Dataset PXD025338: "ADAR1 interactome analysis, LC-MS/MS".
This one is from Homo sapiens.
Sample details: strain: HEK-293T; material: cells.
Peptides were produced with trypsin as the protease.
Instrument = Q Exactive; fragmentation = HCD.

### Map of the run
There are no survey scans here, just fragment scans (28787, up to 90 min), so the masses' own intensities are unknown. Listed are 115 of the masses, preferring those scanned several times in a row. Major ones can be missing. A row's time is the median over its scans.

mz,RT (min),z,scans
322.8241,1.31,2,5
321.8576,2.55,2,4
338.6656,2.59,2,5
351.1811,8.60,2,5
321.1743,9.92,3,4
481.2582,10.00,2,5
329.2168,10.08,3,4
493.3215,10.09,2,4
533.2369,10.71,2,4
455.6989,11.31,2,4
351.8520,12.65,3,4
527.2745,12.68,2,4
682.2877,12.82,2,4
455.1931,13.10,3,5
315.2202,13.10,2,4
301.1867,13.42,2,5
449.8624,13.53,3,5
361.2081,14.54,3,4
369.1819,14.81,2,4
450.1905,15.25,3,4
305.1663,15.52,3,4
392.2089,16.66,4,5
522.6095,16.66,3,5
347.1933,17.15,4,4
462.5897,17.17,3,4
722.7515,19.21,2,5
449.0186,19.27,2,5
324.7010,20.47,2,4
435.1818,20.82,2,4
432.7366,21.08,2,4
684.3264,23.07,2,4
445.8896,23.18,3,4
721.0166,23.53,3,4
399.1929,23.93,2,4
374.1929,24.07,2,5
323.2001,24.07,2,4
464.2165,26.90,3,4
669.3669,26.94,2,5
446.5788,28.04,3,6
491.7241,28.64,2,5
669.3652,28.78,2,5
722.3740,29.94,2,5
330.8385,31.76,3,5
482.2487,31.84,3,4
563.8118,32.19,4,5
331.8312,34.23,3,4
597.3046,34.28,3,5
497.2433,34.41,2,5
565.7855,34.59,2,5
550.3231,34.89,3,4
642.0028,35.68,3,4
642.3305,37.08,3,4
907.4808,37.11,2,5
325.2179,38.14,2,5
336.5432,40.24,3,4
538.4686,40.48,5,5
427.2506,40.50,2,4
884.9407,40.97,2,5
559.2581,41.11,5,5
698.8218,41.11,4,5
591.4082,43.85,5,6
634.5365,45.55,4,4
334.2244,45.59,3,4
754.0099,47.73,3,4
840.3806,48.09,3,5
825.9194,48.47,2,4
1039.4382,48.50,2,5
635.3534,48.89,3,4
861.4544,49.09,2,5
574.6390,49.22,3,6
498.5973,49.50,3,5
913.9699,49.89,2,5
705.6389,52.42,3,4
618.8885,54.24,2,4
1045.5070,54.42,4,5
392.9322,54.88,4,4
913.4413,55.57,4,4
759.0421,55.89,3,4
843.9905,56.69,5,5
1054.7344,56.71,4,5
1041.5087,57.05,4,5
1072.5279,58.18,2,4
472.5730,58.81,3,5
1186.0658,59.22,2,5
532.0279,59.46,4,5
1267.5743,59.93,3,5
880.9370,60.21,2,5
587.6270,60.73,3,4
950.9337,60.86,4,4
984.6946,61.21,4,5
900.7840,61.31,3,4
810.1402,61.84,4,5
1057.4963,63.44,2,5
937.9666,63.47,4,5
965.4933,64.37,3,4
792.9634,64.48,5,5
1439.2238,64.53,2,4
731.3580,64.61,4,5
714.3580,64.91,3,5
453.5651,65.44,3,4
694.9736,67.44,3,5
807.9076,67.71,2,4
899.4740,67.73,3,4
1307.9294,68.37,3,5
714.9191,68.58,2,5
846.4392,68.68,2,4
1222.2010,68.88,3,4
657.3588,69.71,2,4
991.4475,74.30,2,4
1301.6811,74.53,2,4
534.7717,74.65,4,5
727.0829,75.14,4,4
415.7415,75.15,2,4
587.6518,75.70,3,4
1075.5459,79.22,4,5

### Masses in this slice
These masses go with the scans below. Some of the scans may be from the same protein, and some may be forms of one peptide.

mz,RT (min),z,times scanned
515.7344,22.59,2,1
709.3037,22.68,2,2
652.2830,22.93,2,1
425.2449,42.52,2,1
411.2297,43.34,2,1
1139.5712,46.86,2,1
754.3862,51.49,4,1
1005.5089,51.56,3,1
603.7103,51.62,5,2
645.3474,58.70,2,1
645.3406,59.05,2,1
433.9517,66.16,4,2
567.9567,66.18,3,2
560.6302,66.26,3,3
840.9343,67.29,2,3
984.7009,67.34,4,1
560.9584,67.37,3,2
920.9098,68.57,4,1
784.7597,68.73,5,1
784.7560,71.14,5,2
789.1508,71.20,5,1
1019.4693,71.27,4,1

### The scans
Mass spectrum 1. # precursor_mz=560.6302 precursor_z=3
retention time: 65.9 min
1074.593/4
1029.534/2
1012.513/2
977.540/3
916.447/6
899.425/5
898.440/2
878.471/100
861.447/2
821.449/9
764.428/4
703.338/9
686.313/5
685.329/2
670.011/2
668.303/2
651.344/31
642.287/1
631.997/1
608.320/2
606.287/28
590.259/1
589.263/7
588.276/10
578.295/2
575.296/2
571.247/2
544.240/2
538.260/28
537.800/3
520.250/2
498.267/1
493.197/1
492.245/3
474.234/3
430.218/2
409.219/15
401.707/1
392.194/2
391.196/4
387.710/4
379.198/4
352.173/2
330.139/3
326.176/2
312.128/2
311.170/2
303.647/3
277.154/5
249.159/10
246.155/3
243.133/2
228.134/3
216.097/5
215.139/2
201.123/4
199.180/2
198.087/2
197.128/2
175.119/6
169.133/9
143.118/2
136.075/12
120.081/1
Candidate peptides:
1. YLNTNPVGGLLEYAR, probability 0.99
Source protein: Double-stranded RNA-specific adenosine deaminase (ADAR, P55265)
Assigned peaks: 175.12 (y1), 246.16 (y2), 409.22 (y3), 538.26 (y4), 651.34 (y5), 326.18 (y5++), 764.43 (y6), 821.45 (y7), 878.47 (y8), 977.54 (y9), 1074.59 (y10), 537.80 (y10++), 277.15 (b2), 391.20 (b3), 492.25 (b4), 606.29 (b5), 703.34 (b6), 916.45 (b9), 1029.53 (b10), 392.19 (y3-NH3), 520.25 (y4-H2O), 861.45 (y8-NH3), 474.23 (b4-H2O), 588.28 (b5-H2O), 589.26 (b5-NH3), 685.33 (b6-H2O), 686.31 (b6-NH3), 898.44 (b9-H2O), 899.43 (b9-NH3), 1012.51 (b10-NH3), 249.16 (a2), 578.30 (a5), 169.13 (internal PV-CO), 197.13 (internal PV), 198.09 (internal NT-H2O), 215.14 (internal LE-CO), 216.10 (internal NT), 228.13 (internal LN), 243.13 (internal LE), 311.17 (internal NPV), 312.13 (internal NTN-H2O), 330.14 (internal NTN), 136.08 (Imm-Y)

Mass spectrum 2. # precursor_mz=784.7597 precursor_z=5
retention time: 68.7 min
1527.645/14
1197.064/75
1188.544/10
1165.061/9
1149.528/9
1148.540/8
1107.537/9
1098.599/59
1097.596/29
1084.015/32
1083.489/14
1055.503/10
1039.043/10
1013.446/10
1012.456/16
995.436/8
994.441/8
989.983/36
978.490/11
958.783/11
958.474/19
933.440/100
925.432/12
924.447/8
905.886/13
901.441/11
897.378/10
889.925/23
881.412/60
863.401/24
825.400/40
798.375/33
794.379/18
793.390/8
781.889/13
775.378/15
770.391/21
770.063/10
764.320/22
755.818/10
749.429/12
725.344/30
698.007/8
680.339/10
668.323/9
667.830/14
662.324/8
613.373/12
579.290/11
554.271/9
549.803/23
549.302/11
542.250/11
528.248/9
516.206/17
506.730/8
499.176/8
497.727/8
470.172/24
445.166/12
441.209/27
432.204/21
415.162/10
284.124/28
Candidate peptides:
1. ALHGEATNSMASDNQPEGMISESLDNLESMM[+15.9949]PNKVR, probability 0.50
2. ALHGEATNSMASDNQPEGMISESLDNLESM[+15.9949]MPNKVR, probability 0.45
Same sequence; the site is what is uncertain.
Source protein: Double-stranded RNA-specific adenosine deaminase (ADAR, P55265)
Assigned peaks (first sequence): 613.37 (y5), 978.49 (y8), 1107.54 (y9), 554.27 (y9++), 667.83 (y11++), 725.34 (y12++), 781.89 (y13++), 825.40 (y14++), 889.93 (y15++), 933.44 (y16++), 989.98 (y17++), 1055.50 (y18++), 1084.02 (y19++), 1148.54 (y20++), 1197.06 (y21++), 798.38 (y21+++), 579.29 (b6), 680.34 (b7), 794.38 (b8), 881.41 (b9), 441.21 (b9++), 1012.46 (b10), 506.73 (b10++), 1083.49 (b11), 542.25 (b11++), 1527.65 (b15), 764.32 (b15++), 905.89 (b18++), 901.44 (y16-CH4SO++), 924.45 (y16-H2O++), 1165.06 (y21-CH4SO++), 1188.54 (y21-NH3++), 662.32 (b7-H2O), 863.40 (b9-H2O), 432.20 (b9-H2O++), 994.44 (b10-H2O), 995.44 (b10-NH3), 497.73 (b10-H2O++), 755.82 (b15-NH3++), 897.38 (b18-NH3++), 284.12 (internal PEG), 415.16 (internal PEGM), 445.17 (internal SDNQ), 528.25 (internal PEGMI)

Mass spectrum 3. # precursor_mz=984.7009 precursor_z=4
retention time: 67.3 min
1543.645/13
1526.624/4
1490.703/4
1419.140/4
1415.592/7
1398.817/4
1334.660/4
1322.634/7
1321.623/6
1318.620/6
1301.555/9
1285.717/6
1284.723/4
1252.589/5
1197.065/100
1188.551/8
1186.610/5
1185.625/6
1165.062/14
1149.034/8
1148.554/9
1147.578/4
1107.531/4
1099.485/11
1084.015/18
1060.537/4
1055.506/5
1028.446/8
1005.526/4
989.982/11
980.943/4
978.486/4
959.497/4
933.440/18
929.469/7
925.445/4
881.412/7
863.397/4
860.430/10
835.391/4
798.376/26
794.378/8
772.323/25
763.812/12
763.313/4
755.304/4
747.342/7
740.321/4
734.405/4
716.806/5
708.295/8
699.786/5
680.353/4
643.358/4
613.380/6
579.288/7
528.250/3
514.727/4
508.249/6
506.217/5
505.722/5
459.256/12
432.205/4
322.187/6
Candidate peptides:
1. ALHGEATNSM[+15.9949]ASDNQPEGMISESLDNLESM[+15.9949]MPNKVR, probability 0.45
2. ALHGEATNSM[+15.9949]ASDNQPEGMISESLDNLESMM[+15.9949]PNKVR, probability 0.45
Same sequence; the site is what is uncertain.
Source protein: Double-stranded RNA-specific adenosine deaminase (ADAR, P55265)
Assigned peaks (first sequence): 613.38 (y5), 978.49 (y8), 1107.53 (y9), 1334.66 (y11), 933.44 (y16++), 989.98 (y17++), 1055.51 (y18++), 1084.02 (y19++), 1197.07 (y21++), 798.38 (y21+++), 1419.14 (y25++), 322.19 (b3), 508.25 (b5), 579.29 (b6), 794.38 (b8), 881.41 (b9), 1028.45 (b10), 514.73 (b10++), 1099.49 (b11), 1301.56 (b13), 1415.59 (b14), 708.30 (b14++), 1543.65 (b15), 772.32 (b15++), 1165.06 (y21-CH4SO++), 1188.55 (y21-NH3++), 1252.59 (y22-NH3++), 863.40 (b9-H2O), 432.21 (b9-H2O++), 505.72 (b10-H2O++), 506.22 (b10-NH3++), 699.79 (b14-NH3++), 1526.62 (b15-NH3), 763.31 (b15-H2O++), 763.81 (b15-NH3++), 528.25 (internal PEGMI)

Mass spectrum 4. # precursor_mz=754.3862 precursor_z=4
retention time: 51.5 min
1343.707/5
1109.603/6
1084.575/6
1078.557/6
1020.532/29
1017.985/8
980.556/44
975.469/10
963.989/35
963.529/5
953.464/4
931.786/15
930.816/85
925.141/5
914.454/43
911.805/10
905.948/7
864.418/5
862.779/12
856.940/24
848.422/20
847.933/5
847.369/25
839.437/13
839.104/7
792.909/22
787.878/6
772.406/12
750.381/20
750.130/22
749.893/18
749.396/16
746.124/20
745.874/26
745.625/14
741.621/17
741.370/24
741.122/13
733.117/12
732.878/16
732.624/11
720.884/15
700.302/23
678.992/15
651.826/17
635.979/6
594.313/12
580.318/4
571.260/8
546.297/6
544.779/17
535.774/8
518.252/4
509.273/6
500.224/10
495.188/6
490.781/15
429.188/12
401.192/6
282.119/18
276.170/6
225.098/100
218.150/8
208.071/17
Candidate peptides:
1. SHGFAAEFKLVDQSGPPHEPKFVYQAK, probability 0.99
Source protein: Double-stranded RNA-specific adenosine deaminase (ADAR, P55265)
Assigned peaks: 218.15 (y2), 509.27 (y4), 980.56 (y8), 490.78 (y8++), 1109.60 (y9), 1343.71 (y11), 720.88 (y12++), 749.40 (y13++), 792.91 (y14++), 856.94 (y15++), 914.45 (y16++), 963.99 (y17++), 1020.53 (y18++), 1084.58 (y19++), 772.41 (y20+++), 839.10 (y22+++), 862.78 (y23+++), 911.81 (y24+++), 930.82 (y25+++), 732.62 (y26++++), 225.10 (b2), 282.12 (b3), 429.19 (b4), 500.22 (b5), 571.26 (b6), 700.30 (b7), 847.37 (b8), 975.47 (b9), 544.78 (b10++), 594.31 (b11++), 651.83 (b12++), 787.88 (b15++), 953.46 (b18++), 635.98 (b18+++), 1017.99 (b19++), 678.99 (b19+++), 963.53 (y8-NH3), 546.30 (y9-H2O++), 847.93 (y15-H2O++), 848.42 (y15-NH3++), 905.95 (y16-NH3++), 535.77 (b10-H2O++), 401.19 (a4), 750.13 (prec-NH3++++), 276.17 (internal FK), 732.88 (y26++++ isotope), 749.89 (y13++ isotope), 750.38 (prec-NH3++++ isotope), 839.44 (y22+++ isotope)

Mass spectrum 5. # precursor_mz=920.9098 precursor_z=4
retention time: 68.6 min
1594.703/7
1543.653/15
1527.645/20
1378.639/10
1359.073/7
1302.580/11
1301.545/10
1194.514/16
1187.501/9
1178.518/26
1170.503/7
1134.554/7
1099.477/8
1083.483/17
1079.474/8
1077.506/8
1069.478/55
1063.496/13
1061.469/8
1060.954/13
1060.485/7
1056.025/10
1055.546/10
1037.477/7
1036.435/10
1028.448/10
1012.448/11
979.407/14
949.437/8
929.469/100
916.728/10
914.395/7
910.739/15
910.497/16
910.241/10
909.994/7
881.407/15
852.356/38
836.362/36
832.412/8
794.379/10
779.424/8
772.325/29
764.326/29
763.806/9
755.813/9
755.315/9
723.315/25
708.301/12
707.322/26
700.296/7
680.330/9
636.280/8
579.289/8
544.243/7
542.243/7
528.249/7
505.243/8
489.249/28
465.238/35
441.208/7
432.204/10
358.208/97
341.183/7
Candidate peptides:
1. ALHGEATNSM[+15.9949]ASDNQPEGM[+15.9949]ISESLDNLESMMPNK, probability 0.60
2. ALHGEATNSM[+15.9949]ASDNQPEGMISESLDNLESM[+15.9949]MPNK, probability 0.10
3. ALHGEATNSMASDNQPEGM[+15.9949]ISESLDNLESM[+15.9949]MPNK, probability 0.05
4. ALHGEATNSM[+15.9949]ASDNQPEGMISESLDNLESMM[+15.9949]PNK, probability 0.05
5. none of these, probability 0.20
Same sequence; the site is what is uncertain.
Source protein: Double-stranded RNA-specific adenosine deaminase (ADAR, P55265)
Assigned peaks (first sequence): 358.21 (y3), 489.25 (y4), 707.32 (y6), 836.36 (y7), 949.44 (y8), 1063.50 (y9), 1178.52 (y10), 1378.64 (y12), 1594.70 (y14), 1069.48 (y19++), 579.29 (b6), 680.33 (b7), 794.38 (b8), 881.41 (b9), 441.21 (b9++), 1028.45 (b10), 1099.48 (b11), 1301.55 (b13), 708.30 (b14++), 1543.65 (b15), 772.33 (b15++), 341.18 (y3-NH3), 1012.45 (y18-NH3++), 1037.48 (y19-CH4SO++), 1060.49 (y19-H2O++), 1060.95 (y19-NH3++), 432.20 (b9-H2O++), 763.81 (b15-NH3++), 544.24 (internal PEGM[+15.9949]I)

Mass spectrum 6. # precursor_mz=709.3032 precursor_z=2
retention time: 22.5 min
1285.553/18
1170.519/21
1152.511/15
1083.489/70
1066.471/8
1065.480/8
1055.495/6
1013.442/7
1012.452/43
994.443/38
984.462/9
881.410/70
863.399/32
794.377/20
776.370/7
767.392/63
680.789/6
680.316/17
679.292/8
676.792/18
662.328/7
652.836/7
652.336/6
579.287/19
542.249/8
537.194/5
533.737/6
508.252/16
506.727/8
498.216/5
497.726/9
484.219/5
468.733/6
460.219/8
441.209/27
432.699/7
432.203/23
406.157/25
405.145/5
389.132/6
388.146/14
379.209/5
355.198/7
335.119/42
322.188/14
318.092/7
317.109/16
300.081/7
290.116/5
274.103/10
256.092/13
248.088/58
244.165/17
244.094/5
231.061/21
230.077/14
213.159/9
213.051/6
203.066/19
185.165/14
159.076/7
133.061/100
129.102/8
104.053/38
Candidate peptides:
1. ALHGEATNSMASDN, probability 0.99
Source protein: Double-stranded RNA-specific adenosine deaminase (ADAR, P55265)
Assigned peaks: 133.06 (y1), 248.09 (y2), 335.12 (y3), 406.16 (y4), 537.19 (y5), 322.19 (b3), 379.21 (b4), 508.25 (b5), 579.29 (b6), 794.38 (b8), 881.41 (b9), 441.21 (b9++), 1012.45 (b10), 506.73 (b10++), 1083.49 (b11), 542.25 (b11++), 1170.52 (b12), 1285.55 (b13), 230.08 (y2-H2O), 231.06 (y2-NH3), 317.11 (y3-H2O), 318.09 (y3-NH3), 388.15 (y4-H2O), 389.13 (y4-NH3), 662.33 (b7-H2O), 776.37 (b8-H2O), 863.40 (b9-H2O), 432.20 (b9-H2O++), 432.70 (b9-NH3++), 994.44 (b10-H2O), 497.73 (b10-H2O++), 498.22 (b10-NH3++), 1065.48 (b11-H2O), 1066.47 (b11-NH3), 533.74 (b11-NH3++), 1152.51 (b12-H2O), 984.46 (a10), 1055.50 (a11), 159.08 (internal AS), 203.07 (internal SD), 256.09 (internal ASD-H2O), 274.10 (internal ASD), 290.12 (internal SMA), 405.15 (internal MASD), 104.05 (Imm-M)

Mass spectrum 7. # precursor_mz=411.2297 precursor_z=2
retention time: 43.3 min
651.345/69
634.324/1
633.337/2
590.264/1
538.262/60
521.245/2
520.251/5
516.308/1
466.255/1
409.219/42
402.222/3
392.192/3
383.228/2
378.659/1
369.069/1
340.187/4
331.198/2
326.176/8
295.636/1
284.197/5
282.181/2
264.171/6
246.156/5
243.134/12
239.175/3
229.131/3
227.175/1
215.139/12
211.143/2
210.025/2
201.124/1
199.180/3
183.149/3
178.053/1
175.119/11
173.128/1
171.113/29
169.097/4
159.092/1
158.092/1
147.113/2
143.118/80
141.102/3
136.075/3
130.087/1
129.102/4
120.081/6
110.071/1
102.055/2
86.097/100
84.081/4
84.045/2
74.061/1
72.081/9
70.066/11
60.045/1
Compared with scan 1, this peptide measures about 858.42 Da lighter. Shared peaks include scan 1's y1, y2, y3, y4, y5 and y5++. Moved by the same mass: that scan's b10 to 171.11 (b2 here).
Candidate peptides:
1. GLLEYAR, probability 0.98
Source protein: Double-stranded RNA-specific adenosine deaminase (ADAR, P55265)
Assigned peaks: 175.12 (y1), 246.16 (y2), 409.22 (y3), 538.26 (y4), 651.35 (y5), 326.18 (y5++), 171.11 (b2), 284.20 (b3), 158.09 (y1-NH3), 229.13 (y2-NH3), 392.19 (y3-NH3), 520.25 (y4-H2O), 633.34 (y5-H2O), 634.32 (y5-NH3), 143.12 (a2), 402.22 (prec-H2O++), 199.18 (internal LL-CO), 215.14 (internal LE-CO), 227.18 (internal LL), 243.13 (internal LE), 84.05 (Imm-E-H2O), 86.10 (Imm-L/I), 102.06 (Imm-E), 136.08 (Imm-Y)

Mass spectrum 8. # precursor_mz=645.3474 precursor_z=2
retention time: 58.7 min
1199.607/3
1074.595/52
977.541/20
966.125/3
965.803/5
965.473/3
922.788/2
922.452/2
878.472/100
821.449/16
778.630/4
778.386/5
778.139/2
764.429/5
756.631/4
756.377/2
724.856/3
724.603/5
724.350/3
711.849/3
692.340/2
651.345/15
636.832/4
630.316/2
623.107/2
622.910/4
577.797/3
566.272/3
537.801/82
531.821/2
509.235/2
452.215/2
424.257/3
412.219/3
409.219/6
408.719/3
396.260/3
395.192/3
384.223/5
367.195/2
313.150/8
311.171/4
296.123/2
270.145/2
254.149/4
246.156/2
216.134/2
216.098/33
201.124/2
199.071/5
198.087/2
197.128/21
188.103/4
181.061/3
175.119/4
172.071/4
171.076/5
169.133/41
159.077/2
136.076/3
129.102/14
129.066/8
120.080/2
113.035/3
Against scan 1, this peptide measures about 390.19 Da lighter. Recurring here: that scan's y3, y5, y6, y7, y8, y9, y10 and y10++. Shifted by that mass: scan 1's b5 to 216.10 (b2 here), b6 to 313.15 (b3 here).
Candidate peptides:
1. TNPVGGLLEYAR, probability 0.99
Source protein: Double-stranded RNA-specific adenosine deaminase (ADAR, P55265)
Assigned peaks: 175.12 (y1), 246.16 (y2), 409.22 (y3), 651.35 (y5), 764.43 (y6), 821.45 (y7), 878.47 (y8), 977.54 (y9), 1074.60 (y10), 537.80 (y10++), 216.10 (b2), 313.15 (b3), 412.22 (b4), 198.09 (b2-H2O), 199.07 (b2-NH3), 296.12 (b3-NH3), 395.19 (b4-NH3), 452.22 (b5-NH3), 509.24 (b6-NH3), 188.10 (a2), 384.22 (a4), 636.83 (prec-NH3++), 169.13 (internal PV-CO), 197.13 (internal PV), 254.15 (internal PVG), 311.17 (internal NPV), 424.26 (internal PVGGL), 136.08 (Imm-Y)

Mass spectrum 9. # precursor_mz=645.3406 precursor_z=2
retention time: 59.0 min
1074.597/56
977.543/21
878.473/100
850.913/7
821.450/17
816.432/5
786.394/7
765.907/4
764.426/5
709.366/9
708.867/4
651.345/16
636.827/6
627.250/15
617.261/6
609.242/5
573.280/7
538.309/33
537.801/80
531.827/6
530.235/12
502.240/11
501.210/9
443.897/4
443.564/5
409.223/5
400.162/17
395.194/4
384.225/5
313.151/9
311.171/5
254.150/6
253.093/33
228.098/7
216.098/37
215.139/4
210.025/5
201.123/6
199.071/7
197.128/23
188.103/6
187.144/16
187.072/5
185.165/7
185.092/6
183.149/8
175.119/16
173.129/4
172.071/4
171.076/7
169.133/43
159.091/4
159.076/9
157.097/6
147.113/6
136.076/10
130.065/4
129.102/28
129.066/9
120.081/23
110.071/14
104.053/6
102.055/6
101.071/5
Same precursor as scan 8 and at about the same time. The peaks in common include scan 8's y3, y5, y6, y7, y8, y9, y10 and y10++.
Candidate peptides:
1. TNPVGGLLEYAR, probability 0.90
Source protein: Double-stranded RNA-specific adenosine deaminase (ADAR, P55265)
Assigned peaks: 175.12 (y1), 409.22 (y3), 651.35 (y5), 764.43 (y6), 821.45 (y7), 878.47 (y8), 977.54 (y9), 1074.60 (y10), 537.80 (y10++), 216.10 (b2), 313.15 (b3), 199.07 (b2-NH3), 395.19 (b4-NH3), 188.10 (a2), 636.83 (prec-NH3++), 129.10 (internal VG-CO), 157.10 (internal VG), 169.13 (internal PV-CO), 197.13 (internal PV), 254.15 (internal PVG), 311.17 (internal NPV), 102.06 (Imm-E), 136.08 (Imm-Y)

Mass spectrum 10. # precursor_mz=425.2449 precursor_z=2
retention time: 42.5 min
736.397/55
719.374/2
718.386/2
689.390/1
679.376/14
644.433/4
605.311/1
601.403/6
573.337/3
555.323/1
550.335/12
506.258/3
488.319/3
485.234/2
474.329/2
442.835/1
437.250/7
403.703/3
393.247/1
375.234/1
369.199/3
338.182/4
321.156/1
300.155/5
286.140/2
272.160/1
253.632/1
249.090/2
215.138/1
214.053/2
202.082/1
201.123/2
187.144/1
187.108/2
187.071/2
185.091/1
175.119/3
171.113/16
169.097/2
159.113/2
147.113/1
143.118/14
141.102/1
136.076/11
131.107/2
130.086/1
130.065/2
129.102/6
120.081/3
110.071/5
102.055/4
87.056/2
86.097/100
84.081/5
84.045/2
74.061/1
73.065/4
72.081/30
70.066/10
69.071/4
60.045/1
Candidate peptides:
1. IGELVRY, probability 0.98
Source protein: Double-stranded RNA-specific adenosine deaminase (ADAR, P55265)
Assigned peaks: 338.18 (y2), 437.25 (y3), 550.34 (y4), 679.38 (y5), 736.40 (y6), 171.11 (b2), 300.16 (b3), 321.16 (y2-NH3), 718.39 (y6-H2O), 719.37 (y6-NH3), 143.12 (a2), 272.16 (a3), 187.07 (internal GE), 72.08 (Imm-V), 84.05 (Imm-E-H2O), 86.10 (Imm-L/I), 102.06 (Imm-E), 136.08 (Imm-Y)

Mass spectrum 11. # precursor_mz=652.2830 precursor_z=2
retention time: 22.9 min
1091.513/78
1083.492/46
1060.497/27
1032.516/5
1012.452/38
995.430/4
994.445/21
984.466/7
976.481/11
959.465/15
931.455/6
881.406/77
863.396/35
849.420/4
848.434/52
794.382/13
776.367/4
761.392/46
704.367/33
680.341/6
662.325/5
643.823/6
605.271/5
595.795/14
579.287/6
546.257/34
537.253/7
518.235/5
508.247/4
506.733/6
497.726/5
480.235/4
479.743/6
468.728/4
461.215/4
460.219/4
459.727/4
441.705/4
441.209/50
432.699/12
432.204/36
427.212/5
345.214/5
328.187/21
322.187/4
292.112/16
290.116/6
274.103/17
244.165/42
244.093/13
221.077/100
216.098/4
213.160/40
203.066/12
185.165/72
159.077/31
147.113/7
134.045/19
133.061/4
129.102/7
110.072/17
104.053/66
Relative to scan 6, this peptide measures about 114.04 Da lighter. The peaks in common include scan 6's b5, b6, b8, b9, b9++, b10, b10++ and b11. Moved by the same mass: scan 6's y2 to 134.05 (y1 here), y3 to 221.08 (y2 here), y4 to 292.11 (y3 here).
Candidate peptides:
1. ALHGEATNSMASD, probability 0.99
Source protein: Double-stranded RNA-specific adenosine deaminase (ADAR, P55265)
Assigned peaks: 134.05 (y1), 221.08 (y2), 292.11 (y3), 322.19 (b3), 508.25 (b5), 579.29 (b6), 680.34 (b7), 794.38 (b8), 881.41 (b9), 441.21 (b9++), 1012.45 (b10), 506.73 (b10++), 1083.49 (b11), 203.07 (y2-H2O), 274.10 (y3-H2O), 662.33 (b7-H2O), 776.37 (b8-H2O), 863.40 (b9-H2O), 432.20 (b9-H2O++), 432.70 (b9-NH3++), 994.45 (b10-H2O), 995.43 (b10-NH3), 497.73 (b10-H2O++), 159.08 (internal AS), 216.10 (internal TN), 290.12 (internal SMA), 104.05 (Imm-M), 110.07 (Imm-H)

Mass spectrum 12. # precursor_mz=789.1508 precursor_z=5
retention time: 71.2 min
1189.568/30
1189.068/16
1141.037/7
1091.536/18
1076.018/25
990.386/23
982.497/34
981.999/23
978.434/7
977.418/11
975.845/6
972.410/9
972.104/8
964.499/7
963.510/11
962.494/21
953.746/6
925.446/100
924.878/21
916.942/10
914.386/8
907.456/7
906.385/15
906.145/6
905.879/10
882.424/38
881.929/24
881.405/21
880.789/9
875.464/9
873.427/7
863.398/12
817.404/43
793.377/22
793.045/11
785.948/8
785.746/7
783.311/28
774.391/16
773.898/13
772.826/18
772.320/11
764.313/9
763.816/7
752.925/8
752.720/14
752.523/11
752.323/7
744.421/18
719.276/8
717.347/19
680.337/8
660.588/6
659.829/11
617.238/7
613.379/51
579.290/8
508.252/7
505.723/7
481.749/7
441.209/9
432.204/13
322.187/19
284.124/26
Relative to scan 6, this peptide measures about 2524.13 Da heavier. The peaks in common include scan 6's b3, b5, b6, b9 and b9++.
Candidate peptides:
1. ALHGEATNSM[+15.9949]ASDNQPEGMISESLDNLESMMPNKVR, carrying a sodium ion in place of a proton (+21.982 Da) at an undetermined site, probability 0.90
Source protein: Double-stranded RNA-specific adenosine deaminase (ADAR, P55265)
Assigned peaks: 613.38 (y5), 744.42 (y6), 875.46 (y7), 962.49 (y8), 481.75 (y8++), 1091.54 (y9), 659.83 (y11++), 717.35 (y12++), 773.90 (y13++), 817.40 (y14++), 881.93 (y15++), 925.45 (y16++), 982.00 (y17++), 1076.02 (y19++), 1189.07 (y21++), 793.05 (y21+++), 972.10 (y26+++), 322.19 (b3), 508.25 (b5), 579.29 (b6), 680.34 (b7), 881.41 (b9), 441.21 (b9++), 783.31 (b15++), 924.88 (b18++), 990.39 (b19++), 873.43 (y15-NH3++), 916.94 (y16-NH3++), 863.40 (b9-H2O), 432.20 (b9-H2O++), 505.72 (b10-H2O++), 785.75 (prec-NH3^5), 284.12 (internal PEG), 785.95 (prec-NH3^5 isotope), 793.38 (y21+++ isotope), 882.42 (y15++ isotope), 982.50 (y17++ isotope), 1189.57 (y21++ isotope)

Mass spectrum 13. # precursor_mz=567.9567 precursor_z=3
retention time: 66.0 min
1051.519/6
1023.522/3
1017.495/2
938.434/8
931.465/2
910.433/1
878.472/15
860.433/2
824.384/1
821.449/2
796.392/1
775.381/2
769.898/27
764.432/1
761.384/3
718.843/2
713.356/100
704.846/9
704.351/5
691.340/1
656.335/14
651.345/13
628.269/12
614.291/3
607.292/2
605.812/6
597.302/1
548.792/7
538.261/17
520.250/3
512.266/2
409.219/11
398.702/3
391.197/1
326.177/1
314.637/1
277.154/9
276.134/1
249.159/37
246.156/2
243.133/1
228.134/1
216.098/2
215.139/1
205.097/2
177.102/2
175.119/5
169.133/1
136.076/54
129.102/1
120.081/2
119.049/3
Candidate peptides: unassigned

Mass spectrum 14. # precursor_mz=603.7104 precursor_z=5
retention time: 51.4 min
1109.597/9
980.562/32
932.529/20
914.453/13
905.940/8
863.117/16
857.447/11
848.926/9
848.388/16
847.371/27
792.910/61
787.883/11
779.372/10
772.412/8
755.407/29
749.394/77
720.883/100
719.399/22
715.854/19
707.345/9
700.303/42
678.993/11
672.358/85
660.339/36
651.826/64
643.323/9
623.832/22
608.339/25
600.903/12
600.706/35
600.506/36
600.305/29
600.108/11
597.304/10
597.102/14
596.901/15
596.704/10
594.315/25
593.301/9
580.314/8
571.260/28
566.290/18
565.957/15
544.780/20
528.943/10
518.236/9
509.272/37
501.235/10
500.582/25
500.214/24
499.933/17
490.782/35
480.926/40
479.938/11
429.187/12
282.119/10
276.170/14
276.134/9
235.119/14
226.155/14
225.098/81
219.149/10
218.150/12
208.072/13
The same neutral mass as scan 4, in a different charge state and at about the same time. Recurring here: scan 4's y8, y8++, y9, y12++, y13++, y14++, y16++ and y20+++.
Candidate peptides:
1. SHGFAAEFKLVDQSGPPHEPKFVYQAK, probability 0.99
Source protein: Double-stranded RNA-specific adenosine deaminase (ADAR, P55265)
Assigned peaks: 218.15 (y2), 509.27 (y4), 608.34 (y5), 755.41 (y6), 980.56 (y8), 490.78 (y8++), 1109.60 (y9), 623.83 (y10++), 672.36 (y11++), 720.88 (y12++), 480.93 (y12+++), 749.39 (y13++), 499.93 (y13+++), 792.91 (y14++), 528.94 (y14+++), 914.45 (y16++), 772.41 (y20+++), 225.10 (b2), 282.12 (b3), 429.19 (b4), 571.26 (b6), 700.30 (b7), 847.37 (b8), 544.78 (b10++), 594.32 (b11++), 651.83 (b12++), 715.85 (b13++), 787.88 (b15++), 678.99 (b19+++), 905.94 (y16-NH3++), 707.35 (b13-NH3++), 779.37 (b15-NH3++), 600.11 (prec-H2O^5), 600.31 (prec-NH3^5), 226.16 (internal PK), 235.12 (internal PH), 276.13 (internal GFA), 276.17 (internal FK), 600.51 (prec-NH3^5 isotope), 600.71 (prec-NH3^5 2nd isotope), 600.90 (prec-NH3^5 3rd isotope)

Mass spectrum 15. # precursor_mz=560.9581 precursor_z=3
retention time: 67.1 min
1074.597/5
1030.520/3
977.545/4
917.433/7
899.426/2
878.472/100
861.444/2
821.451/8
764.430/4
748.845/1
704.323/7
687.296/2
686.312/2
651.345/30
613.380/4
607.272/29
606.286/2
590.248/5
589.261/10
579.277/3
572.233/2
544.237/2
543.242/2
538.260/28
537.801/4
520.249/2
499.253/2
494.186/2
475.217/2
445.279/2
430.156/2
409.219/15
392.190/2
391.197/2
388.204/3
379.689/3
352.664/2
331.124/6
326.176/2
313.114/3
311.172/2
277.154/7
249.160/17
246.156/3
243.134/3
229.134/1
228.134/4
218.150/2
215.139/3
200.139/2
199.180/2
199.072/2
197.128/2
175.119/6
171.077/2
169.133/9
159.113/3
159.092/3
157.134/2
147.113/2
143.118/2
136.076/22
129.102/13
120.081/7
Against scan 1, the neutral mass is about 0.98 Da heavier. Recurring here: scan 1's y5, y5++, y6, y7, y8, y9, y10 and y10++. Moved by the same mass: that scan's b5 to 607.27, b6 to 704.32, b9 to 917.43, b10 to 1030.52.
Candidate peptides:
1. YLNTN[+0.9840]PVGGLLEYAR, probability 0.60
2. YLN[+0.9840]TNPVGGLLEYAR, probability 0.30
Same sequence; the site is what is uncertain.
Source protein: Double-stranded RNA-specific adenosine deaminase (ADAR, P55265)
Assigned peaks (first sequence): 175.12 (y1), 246.16 (y2), 409.22 (y3), 538.26 (y4), 651.35 (y5), 326.18 (y5++), 764.43 (y6), 821.45 (y7), 878.47 (y8), 977.55 (y9), 1074.60 (y10), 537.80 (y10++), 277.15 (b2), 391.20 (b3), 607.27 (b5), 704.32 (b6), 917.43 (b9), 1030.52 (b10), 392.19 (y3-NH3), 520.25 (y4-H2O), 861.44 (y8-NH3), 475.22 (b4-NH3), 589.26 (b5-H2O), 590.25 (b5-NH3), 686.31 (b6-H2O), 687.30 (b6-NH3), 899.43 (b9-H2O), 249.16 (a2), 579.28 (a5), 169.13 (internal PV-CO), 197.13 (internal PV), 200.14 (internal LN-CO), 215.14 (internal LE-CO), 228.13 (internal LN), 243.13 (internal LE), 311.17 (internal PVGG), 313.11 (internal NTN[+0.9840]-H2O), 331.12 (internal NTN[+0.9840]), 136.08 (Imm-Y)

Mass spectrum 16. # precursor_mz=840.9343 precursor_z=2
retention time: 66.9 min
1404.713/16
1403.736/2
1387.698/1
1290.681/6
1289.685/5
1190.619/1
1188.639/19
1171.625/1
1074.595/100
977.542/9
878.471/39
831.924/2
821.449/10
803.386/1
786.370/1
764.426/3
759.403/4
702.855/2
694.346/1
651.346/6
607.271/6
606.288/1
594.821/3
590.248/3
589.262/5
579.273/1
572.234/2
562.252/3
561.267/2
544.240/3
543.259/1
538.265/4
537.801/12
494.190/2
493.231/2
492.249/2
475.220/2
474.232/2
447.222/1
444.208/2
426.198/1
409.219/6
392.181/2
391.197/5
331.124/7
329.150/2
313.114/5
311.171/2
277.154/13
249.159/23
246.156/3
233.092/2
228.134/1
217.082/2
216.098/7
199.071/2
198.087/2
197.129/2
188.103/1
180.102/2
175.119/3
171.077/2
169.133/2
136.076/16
Relative to scan 1, the neutral mass is about 0.99 Da heavier. The peaks in common include scan 1's y4, y5, y6, y7, y8, y9, y10 and y10++. Moved by the same mass: that scan's b3 to 392.18, b4 to 493.23, b5 to 607.27.
Candidate peptides:
1. YLN[+0.9840]TNPVGGLLEYAR, probability 0.98
Source protein: Double-stranded RNA-specific adenosine deaminase (ADAR, P55265)
Assigned peaks: 175.12 (y1), 246.16 (y2), 409.22 (y3), 538.27 (y4), 651.35 (y5), 764.43 (y6), 821.45 (y7), 878.47 (y8), 977.54 (y9), 1074.60 (y10), 537.80 (y10++), 1188.64 (y11), 594.82 (y11++), 1289.69 (y12), 1404.71 (y13), 702.86 (y13++), 759.40 (y14++), 277.15 (b2), 392.18 (b3), 493.23 (b4), 607.27 (b5), 803.39 (b7), 694.35 (y13-NH3++), 475.22 (b4-H2O), 589.26 (b5-H2O), 590.25 (b5-NH3), 786.37 (b7-NH3), 249.16 (a2), 579.27 (a5), 831.92 (prec-H2O++), 169.13 (internal PV-CO), 188.10 (internal TN-CO), 197.13 (internal PV), 198.09 (internal TN-H2O), 199.07 (internal N[+0.9840]T-H2O), 216.10 (internal TN), 217.08 (internal N[+0.9840]T), 228.13 (internal GGL), 311.17 (internal NPV), 313.11 (internal N[+0.9840]TN-H2O), 331.12 (internal N[+0.9840]TN), 444.21 (internal LN[+0.9840]TN), 136.08 (Imm-Y), 1290.68 (y12 isotope)

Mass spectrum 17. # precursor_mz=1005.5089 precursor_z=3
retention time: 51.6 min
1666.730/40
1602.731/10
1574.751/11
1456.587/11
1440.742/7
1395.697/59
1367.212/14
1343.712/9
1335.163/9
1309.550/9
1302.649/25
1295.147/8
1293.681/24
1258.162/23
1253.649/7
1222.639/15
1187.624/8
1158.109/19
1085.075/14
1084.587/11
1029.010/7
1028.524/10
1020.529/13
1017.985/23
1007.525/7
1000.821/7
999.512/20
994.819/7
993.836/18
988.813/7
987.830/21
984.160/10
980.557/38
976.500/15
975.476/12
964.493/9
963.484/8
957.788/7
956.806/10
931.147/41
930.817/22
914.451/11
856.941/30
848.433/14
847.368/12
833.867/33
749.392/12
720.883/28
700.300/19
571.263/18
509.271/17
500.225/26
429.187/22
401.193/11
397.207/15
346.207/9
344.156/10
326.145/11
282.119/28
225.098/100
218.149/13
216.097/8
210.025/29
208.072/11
Same neutral mass as scan 14, in a different charge state and at about the same time. Shared peaks include that scan's b7, b8, y2, y4, y8, y12++, y13++ and y16++.
Candidate peptides:
1. SHGFAAEFKLVDQSGPPHEPKFVYQAK, probability 0.99
Source protein: Double-stranded RNA-specific adenosine deaminase (ADAR, P55265)
Assigned peaks: 218.15 (y2), 346.21 (y3), 509.27 (y4), 980.56 (y8), 1343.71 (y11), 1440.74 (y12), 720.88 (y12++), 749.39 (y13++), 856.94 (y15++), 914.45 (y16++), 1020.53 (y18++), 1084.59 (y19++), 1158.11 (y20++), 1222.64 (y21++), 1258.16 (y22++), 1293.68 (y23++), 1367.21 (y24++), 1395.70 (y25++), 930.82 (y25+++), 976.50 (y26+++), 225.10 (b2), 282.12 (b3), 429.19 (b4), 500.23 (b5), 571.26 (b6), 700.30 (b7), 847.37 (b8), 975.48 (b9), 1187.62 (b11), 1302.65 (b12), 1574.75 (b15), 1017.99 (b19++), 1253.65 (b23++), 1335.16 (b24++), 848.43 (y15-NH3++), 401.19 (a4), 999.51 (prec-H2O+++), 216.10 (internal QS), 931.15 (y25+++ isotope)

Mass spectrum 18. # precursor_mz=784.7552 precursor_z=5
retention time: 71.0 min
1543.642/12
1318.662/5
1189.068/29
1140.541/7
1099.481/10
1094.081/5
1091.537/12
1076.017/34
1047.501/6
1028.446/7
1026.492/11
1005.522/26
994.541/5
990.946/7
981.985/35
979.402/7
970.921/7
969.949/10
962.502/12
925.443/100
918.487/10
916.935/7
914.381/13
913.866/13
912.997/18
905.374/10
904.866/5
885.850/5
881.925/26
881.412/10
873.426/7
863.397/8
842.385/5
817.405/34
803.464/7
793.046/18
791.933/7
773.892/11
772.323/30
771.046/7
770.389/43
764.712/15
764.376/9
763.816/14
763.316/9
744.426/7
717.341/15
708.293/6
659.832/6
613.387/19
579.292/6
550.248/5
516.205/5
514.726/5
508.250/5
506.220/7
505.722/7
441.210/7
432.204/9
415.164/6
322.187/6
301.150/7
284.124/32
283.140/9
Relative to scan 12, this peptide measures about 21.98 Da lighter. Shared peaks include that scan's y13++, y14++, y15++, y16++, y17++, y19++, y21++ and y21+++. Shifted by that mass, divided by the ion's charge: scan 12's b15++ to 772.32, b19++ to 979.40.
Candidate peptides:
1. ALHGEATNSM[+15.9949]ASDNQPEGMISESLDNLESMMPNKVR, probability 0.99
Source protein: Double-stranded RNA-specific adenosine deaminase (ADAR, P55265)
Assigned peaks: 613.39 (y5), 744.43 (y6), 962.50 (y8), 1091.54 (y9), 1318.66 (y11), 659.83 (y11++), 717.34 (y12++), 773.89 (y13++), 817.41 (y14++), 881.93 (y15++), 925.44 (y16++), 981.99 (y17++), 1047.50 (y18++), 1076.02 (y19++), 1140.54 (y20++), 1189.07 (y21++), 793.05 (y21+++), 322.19 (b3), 508.25 (b5), 579.29 (b6), 881.41 (b9), 441.21 (b9++), 1028.45 (b10), 514.73 (b10++), 1099.48 (b11), 550.25 (b11++), 708.29 (b14++), 1543.64 (b15), 772.32 (b15++), 979.40 (b19++), 873.43 (y15-NH3++), 916.94 (y16-NH3++), 863.40 (b9-H2O), 432.20 (b9-H2O++), 505.72 (b10-H2O++), 506.22 (b10-NH3++), 763.32 (b15-H2O++), 763.82 (b15-NH3++), 904.87 (b18-H2O++), 905.37 (b18-NH3++), 284.12 (internal PEG), 415.16 (internal PEGM)

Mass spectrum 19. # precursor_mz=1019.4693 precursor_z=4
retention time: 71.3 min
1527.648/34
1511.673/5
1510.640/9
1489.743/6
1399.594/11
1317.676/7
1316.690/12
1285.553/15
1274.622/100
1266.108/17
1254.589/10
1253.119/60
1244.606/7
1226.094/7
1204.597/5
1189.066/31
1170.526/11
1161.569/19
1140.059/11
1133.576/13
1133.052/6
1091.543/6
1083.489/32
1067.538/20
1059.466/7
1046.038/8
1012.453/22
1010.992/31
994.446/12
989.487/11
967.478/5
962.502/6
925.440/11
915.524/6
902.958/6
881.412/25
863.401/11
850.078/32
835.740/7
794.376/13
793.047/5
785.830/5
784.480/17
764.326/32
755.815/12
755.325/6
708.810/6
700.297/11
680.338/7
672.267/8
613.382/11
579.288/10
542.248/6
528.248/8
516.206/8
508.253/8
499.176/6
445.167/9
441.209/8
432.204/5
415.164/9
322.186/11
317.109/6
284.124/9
Relative to scan 6, this peptide measures about 2657.26 Da heavier. The peaks in common include that scan's b8, b9, b9++, b10, b11, b11++, b12 and b13.
Candidate peptides:
1. ALHGEATNSMASDNQPEGMISESLDNLESMMPNK[+43.0058]VRK, probability 0.90
Source protein: Double-stranded RNA-specific adenosine deaminase (ADAR, P55265)
Assigned peaks: 784.48 (y6), 915.52 (y7), 902.96 (y15++), 967.48 (y16++), 1010.99 (y17++), 1067.54 (y18++), 1133.05 (y19++), 1161.57 (y20++), 1226.09 (y21++), 1274.62 (y22++), 850.08 (y22+++), 322.19 (b3), 508.25 (b5), 579.29 (b6), 680.34 (b7), 794.38 (b8), 881.41 (b9), 441.21 (b9++), 1012.45 (b10), 1083.49 (b11), 542.25 (b11++), 1170.53 (b12), 1285.55 (b13), 1399.59 (b14), 700.30 (b14++), 1527.65 (b15), 764.33 (b15++), 1266.11 (y22-NH3++), 863.40 (b9-H2O), 432.20 (b9-H2O++), 994.45 (b10-H2O), 1510.64 (b15-NH3), 755.33 (b15-H2O++), 755.82 (b15-NH3++), 284.12 (internal PEG), 317.11 (internal SDN), 415.16 (internal PEGM), 445.17 (internal SDNQ), 528.25 (internal PEGMI)

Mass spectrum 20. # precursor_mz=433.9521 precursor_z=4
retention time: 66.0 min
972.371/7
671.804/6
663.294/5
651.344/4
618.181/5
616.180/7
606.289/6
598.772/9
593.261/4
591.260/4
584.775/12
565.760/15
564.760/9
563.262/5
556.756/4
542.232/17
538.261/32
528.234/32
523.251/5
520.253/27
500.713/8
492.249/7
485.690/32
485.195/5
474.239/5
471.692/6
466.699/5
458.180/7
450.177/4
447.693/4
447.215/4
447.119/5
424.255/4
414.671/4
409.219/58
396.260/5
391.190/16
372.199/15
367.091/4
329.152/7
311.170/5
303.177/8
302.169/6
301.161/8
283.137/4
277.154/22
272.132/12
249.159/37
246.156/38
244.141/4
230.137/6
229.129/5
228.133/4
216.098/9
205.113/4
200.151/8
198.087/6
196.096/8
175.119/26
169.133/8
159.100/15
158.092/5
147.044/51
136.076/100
Candidate peptides: unassigned

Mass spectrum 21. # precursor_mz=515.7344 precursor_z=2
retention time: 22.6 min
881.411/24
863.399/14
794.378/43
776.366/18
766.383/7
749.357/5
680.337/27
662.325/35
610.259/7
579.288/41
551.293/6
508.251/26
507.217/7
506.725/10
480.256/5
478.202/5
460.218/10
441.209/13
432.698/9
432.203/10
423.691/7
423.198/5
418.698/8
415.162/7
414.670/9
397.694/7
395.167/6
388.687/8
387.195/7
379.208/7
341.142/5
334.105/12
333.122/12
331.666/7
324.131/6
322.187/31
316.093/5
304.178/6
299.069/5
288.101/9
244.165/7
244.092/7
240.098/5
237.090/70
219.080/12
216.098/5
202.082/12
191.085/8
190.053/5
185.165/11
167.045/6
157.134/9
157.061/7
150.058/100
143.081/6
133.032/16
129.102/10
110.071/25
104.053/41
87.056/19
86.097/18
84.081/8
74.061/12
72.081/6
Relative to scan 11, this peptide measures about 273.10 Da lighter. The peaks in common include that scan's b3, b5, b6, b7, b8, b9 and b9++.
Candidate peptides:
1. ALHGEATNSM, probability 0.99
Source protein: Double-stranded RNA-specific adenosine deaminase (ADAR, P55265)
Assigned peaks: 150.06 (y1), 237.09 (y2), 322.19 (b3), 379.21 (b4), 508.25 (b5), 579.29 (b6), 680.34 (b7), 794.38 (b8), 397.69 (b8++), 881.41 (b9), 441.21 (b9++), 219.08 (y2-H2O), 333.12 (y3-H2O), 334.11 (y3-NH3), 414.67 (y8-H2O++), 415.16 (y8-NH3++), 304.18 (b3-H2O), 662.33 (b7-H2O), 331.67 (b7-H2O++), 776.37 (b8-H2O), 388.69 (b8-H2O++), 863.40 (b9-H2O), 432.20 (b9-H2O++), 432.70 (b9-NH3++), 157.13 (a2), 480.26 (a5), 551.29 (a6), 766.38 (a8), 506.73 (prec-H2O++), 507.22 (prec-NH3++), 202.08 (internal NS), 216.10 (internal TN), 324.13 (internal HGE), 395.17 (internal HGEA), 74.06 (Imm-T), 86.10 (Imm-L/I), 87.06 (Imm-N), 104.05 (Imm-M), 110.07 (Imm-H)

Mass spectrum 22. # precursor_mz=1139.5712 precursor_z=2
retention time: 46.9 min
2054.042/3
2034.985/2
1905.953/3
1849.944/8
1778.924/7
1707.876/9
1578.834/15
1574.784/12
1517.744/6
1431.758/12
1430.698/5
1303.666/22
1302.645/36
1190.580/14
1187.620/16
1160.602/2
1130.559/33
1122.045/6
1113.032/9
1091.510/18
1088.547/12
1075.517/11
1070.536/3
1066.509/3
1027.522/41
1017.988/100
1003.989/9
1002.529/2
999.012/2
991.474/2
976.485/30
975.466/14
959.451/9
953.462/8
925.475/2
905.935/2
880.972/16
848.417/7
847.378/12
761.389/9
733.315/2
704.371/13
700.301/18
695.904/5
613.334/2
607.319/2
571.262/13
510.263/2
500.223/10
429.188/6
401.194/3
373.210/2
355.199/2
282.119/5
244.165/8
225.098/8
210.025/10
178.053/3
Compared with scan 17, the neutral mass is about 736.38 Da lighter. Shared peaks include scan 17's b6, b7, b8, b9, b11, b12, b15 and b19++. Moved by the same mass, divided by the ion's charge: scan 17's y12 to 704.37 (y6 here), y23++ to 925.48 (y17++ here), y24++ to 999.01 (y18++ here), y25++ to 1027.52 (y19++ here).
Candidate peptides:
1. SHGFAAEFKLVDQSGPPHEPK, probability 0.99
Source protein: Double-stranded RNA-specific adenosine deaminase (ADAR, P55265)
Assigned peaks: 244.17 (y2), 373.21 (y3), 510.26 (y4), 607.32 (y5), 704.37 (y6), 761.39 (y7), 848.42 (y8), 976.49 (y9), 1091.51 (y10), 1190.58 (y11), 1303.67 (y12), 1431.76 (y13), 1578.83 (y14), 1707.88 (y15), 1778.92 (y16), 1849.94 (y17), 925.48 (y17++), 999.01 (y18++), 2054.04 (y19), 1027.52 (y19++), 225.10 (b2), 282.12 (b3), 429.19 (b4), 500.22 (b5), 571.26 (b6), 700.30 (b7), 847.38 (b8), 975.47 (b9), 1088.55 (b10), 1187.62 (b11), 1302.65 (b12), 1430.70 (b13), 1517.74 (b14), 1574.78 (b15), 1905.95 (b18), 953.46 (b18++), 2034.99 (b19), 1017.99 (b19++), 1066.51 (b20++), 355.20 (y3-H2O), 959.45 (y9-NH3), 1070.54 (b10-H2O), 401.19 (a4), 1130.56 (prec-H2O++)

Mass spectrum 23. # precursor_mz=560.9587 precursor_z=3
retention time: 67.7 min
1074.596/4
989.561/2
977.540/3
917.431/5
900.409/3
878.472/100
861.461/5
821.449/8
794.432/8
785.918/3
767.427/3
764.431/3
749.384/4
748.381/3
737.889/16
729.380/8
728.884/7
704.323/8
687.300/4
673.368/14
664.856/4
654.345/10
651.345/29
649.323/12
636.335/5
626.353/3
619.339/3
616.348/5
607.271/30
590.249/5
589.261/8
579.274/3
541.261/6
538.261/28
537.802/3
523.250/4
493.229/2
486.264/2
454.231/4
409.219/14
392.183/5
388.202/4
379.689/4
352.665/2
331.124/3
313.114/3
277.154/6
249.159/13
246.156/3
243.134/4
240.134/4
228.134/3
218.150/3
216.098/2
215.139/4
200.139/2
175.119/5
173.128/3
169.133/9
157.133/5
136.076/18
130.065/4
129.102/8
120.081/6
Same neutral mass as scan 16, in a different charge state. The peaks in common include that scan's y4, y5, y6, y7, y8, y9, y10 and y10++.
Candidate peptides:
1. YLN[+0.9840]TNPVGGLLEYAR, probability 0.98
Source protein: Double-stranded RNA-specific adenosine deaminase (ADAR, P55265)
Assigned peaks: 175.12 (y1), 246.16 (y2), 409.22 (y3), 538.26 (y4), 651.35 (y5), 764.43 (y6), 821.45 (y7), 878.47 (y8), 977.54 (y9), 1074.60 (y10), 537.80 (y10++), 277.15 (b2), 392.18 (b3), 493.23 (b4), 607.27 (b5), 704.32 (b6), 917.43 (b9), 636.34 (y12-H2O++), 589.26 (b5-H2O), 590.25 (b5-NH3), 687.30 (b6-NH3), 900.41 (b9-NH3), 249.16 (a2), 579.27 (a5), 215.14 (internal LE-CO), 216.10 (internal TN), 228.13 (internal GGL), 243.13 (internal LE), 313.11 (internal N[+0.9840]TN-H2O), 331.12 (internal N[+0.9840]TN), 136.08 (Imm-Y)

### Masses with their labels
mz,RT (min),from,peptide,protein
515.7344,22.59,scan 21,ALHGEATNSM,ADAR
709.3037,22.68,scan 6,ALHGEATNSMASDN,ADAR
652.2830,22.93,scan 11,ALHGEATNSMASD,ADAR
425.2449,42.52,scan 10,IGELVRY,ADAR
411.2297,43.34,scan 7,GLLEYAR,ADAR
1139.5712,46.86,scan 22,SHGFAAEFKLVDQSGPPHEPK,ADAR
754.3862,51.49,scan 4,SHGFAAEFKLVDQSGPPHEPKFVYQAK,ADAR
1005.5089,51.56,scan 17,SHGFAAEFKLVDQSGPPHEPKFVYQAK,ADAR
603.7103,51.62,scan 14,SHGFAAEFKLVDQSGPPHEPKFVYQAK,ADAR
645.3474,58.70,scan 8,TNPVGGLLEYAR,ADAR
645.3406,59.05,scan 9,TNPVGGLLEYAR,ADAR
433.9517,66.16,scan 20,unlabelled,-
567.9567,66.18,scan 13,unlabelled,-
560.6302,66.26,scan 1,YLNTNPVGGLLEYAR,ADAR
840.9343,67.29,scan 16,YLN[+0.9840]TNPVGGLLEYAR,ADAR
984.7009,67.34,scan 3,ALHGEATNSM[+15.9949]ASDNQPEGMISESLDNLESM[+15.9949]MPNKVR (site uncertain),ADAR
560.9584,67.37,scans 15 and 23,YLN[+0.9840]TNPVGGLLEYAR,ADAR
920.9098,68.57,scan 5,ALHGEATNSM[+15.9949]ASDNQPEGM[+15.9949]ISESLDNLESMMPNK (site uncertain),ADAR
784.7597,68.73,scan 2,ALHGEATNSMASDNQPEGMISESLDNLESMM[+15.9949]PNKVR (site uncertain),ADAR
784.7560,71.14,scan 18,ALHGEATNSM[+15.9949]ASDNQPEGMISESLDNLESMMPNKVR,ADAR
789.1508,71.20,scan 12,ALHGEATNSM[+15.9949]ASDNQPEGMISESLDNLESMMPNKVR with a sodium ion in place of a proton (+21.982 Da) (unlocalised),ADAR
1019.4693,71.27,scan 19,ALHGEATNSMASDNQPEGMISESLDNLESMMPNK[+43.0058]VRK,ADAR

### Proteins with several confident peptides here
- Scans 1, 2, 3, 4, 5, 6, 7, 8, 9, 10, 11, 12, 14, 15, 16, 17, 18, 19, 21, 22 and 23: 12 peptides of Double-stranded RNA-specific adenosine deaminase (ADAR, P55265). These scans cover residues 679-763 of its 1226 residues.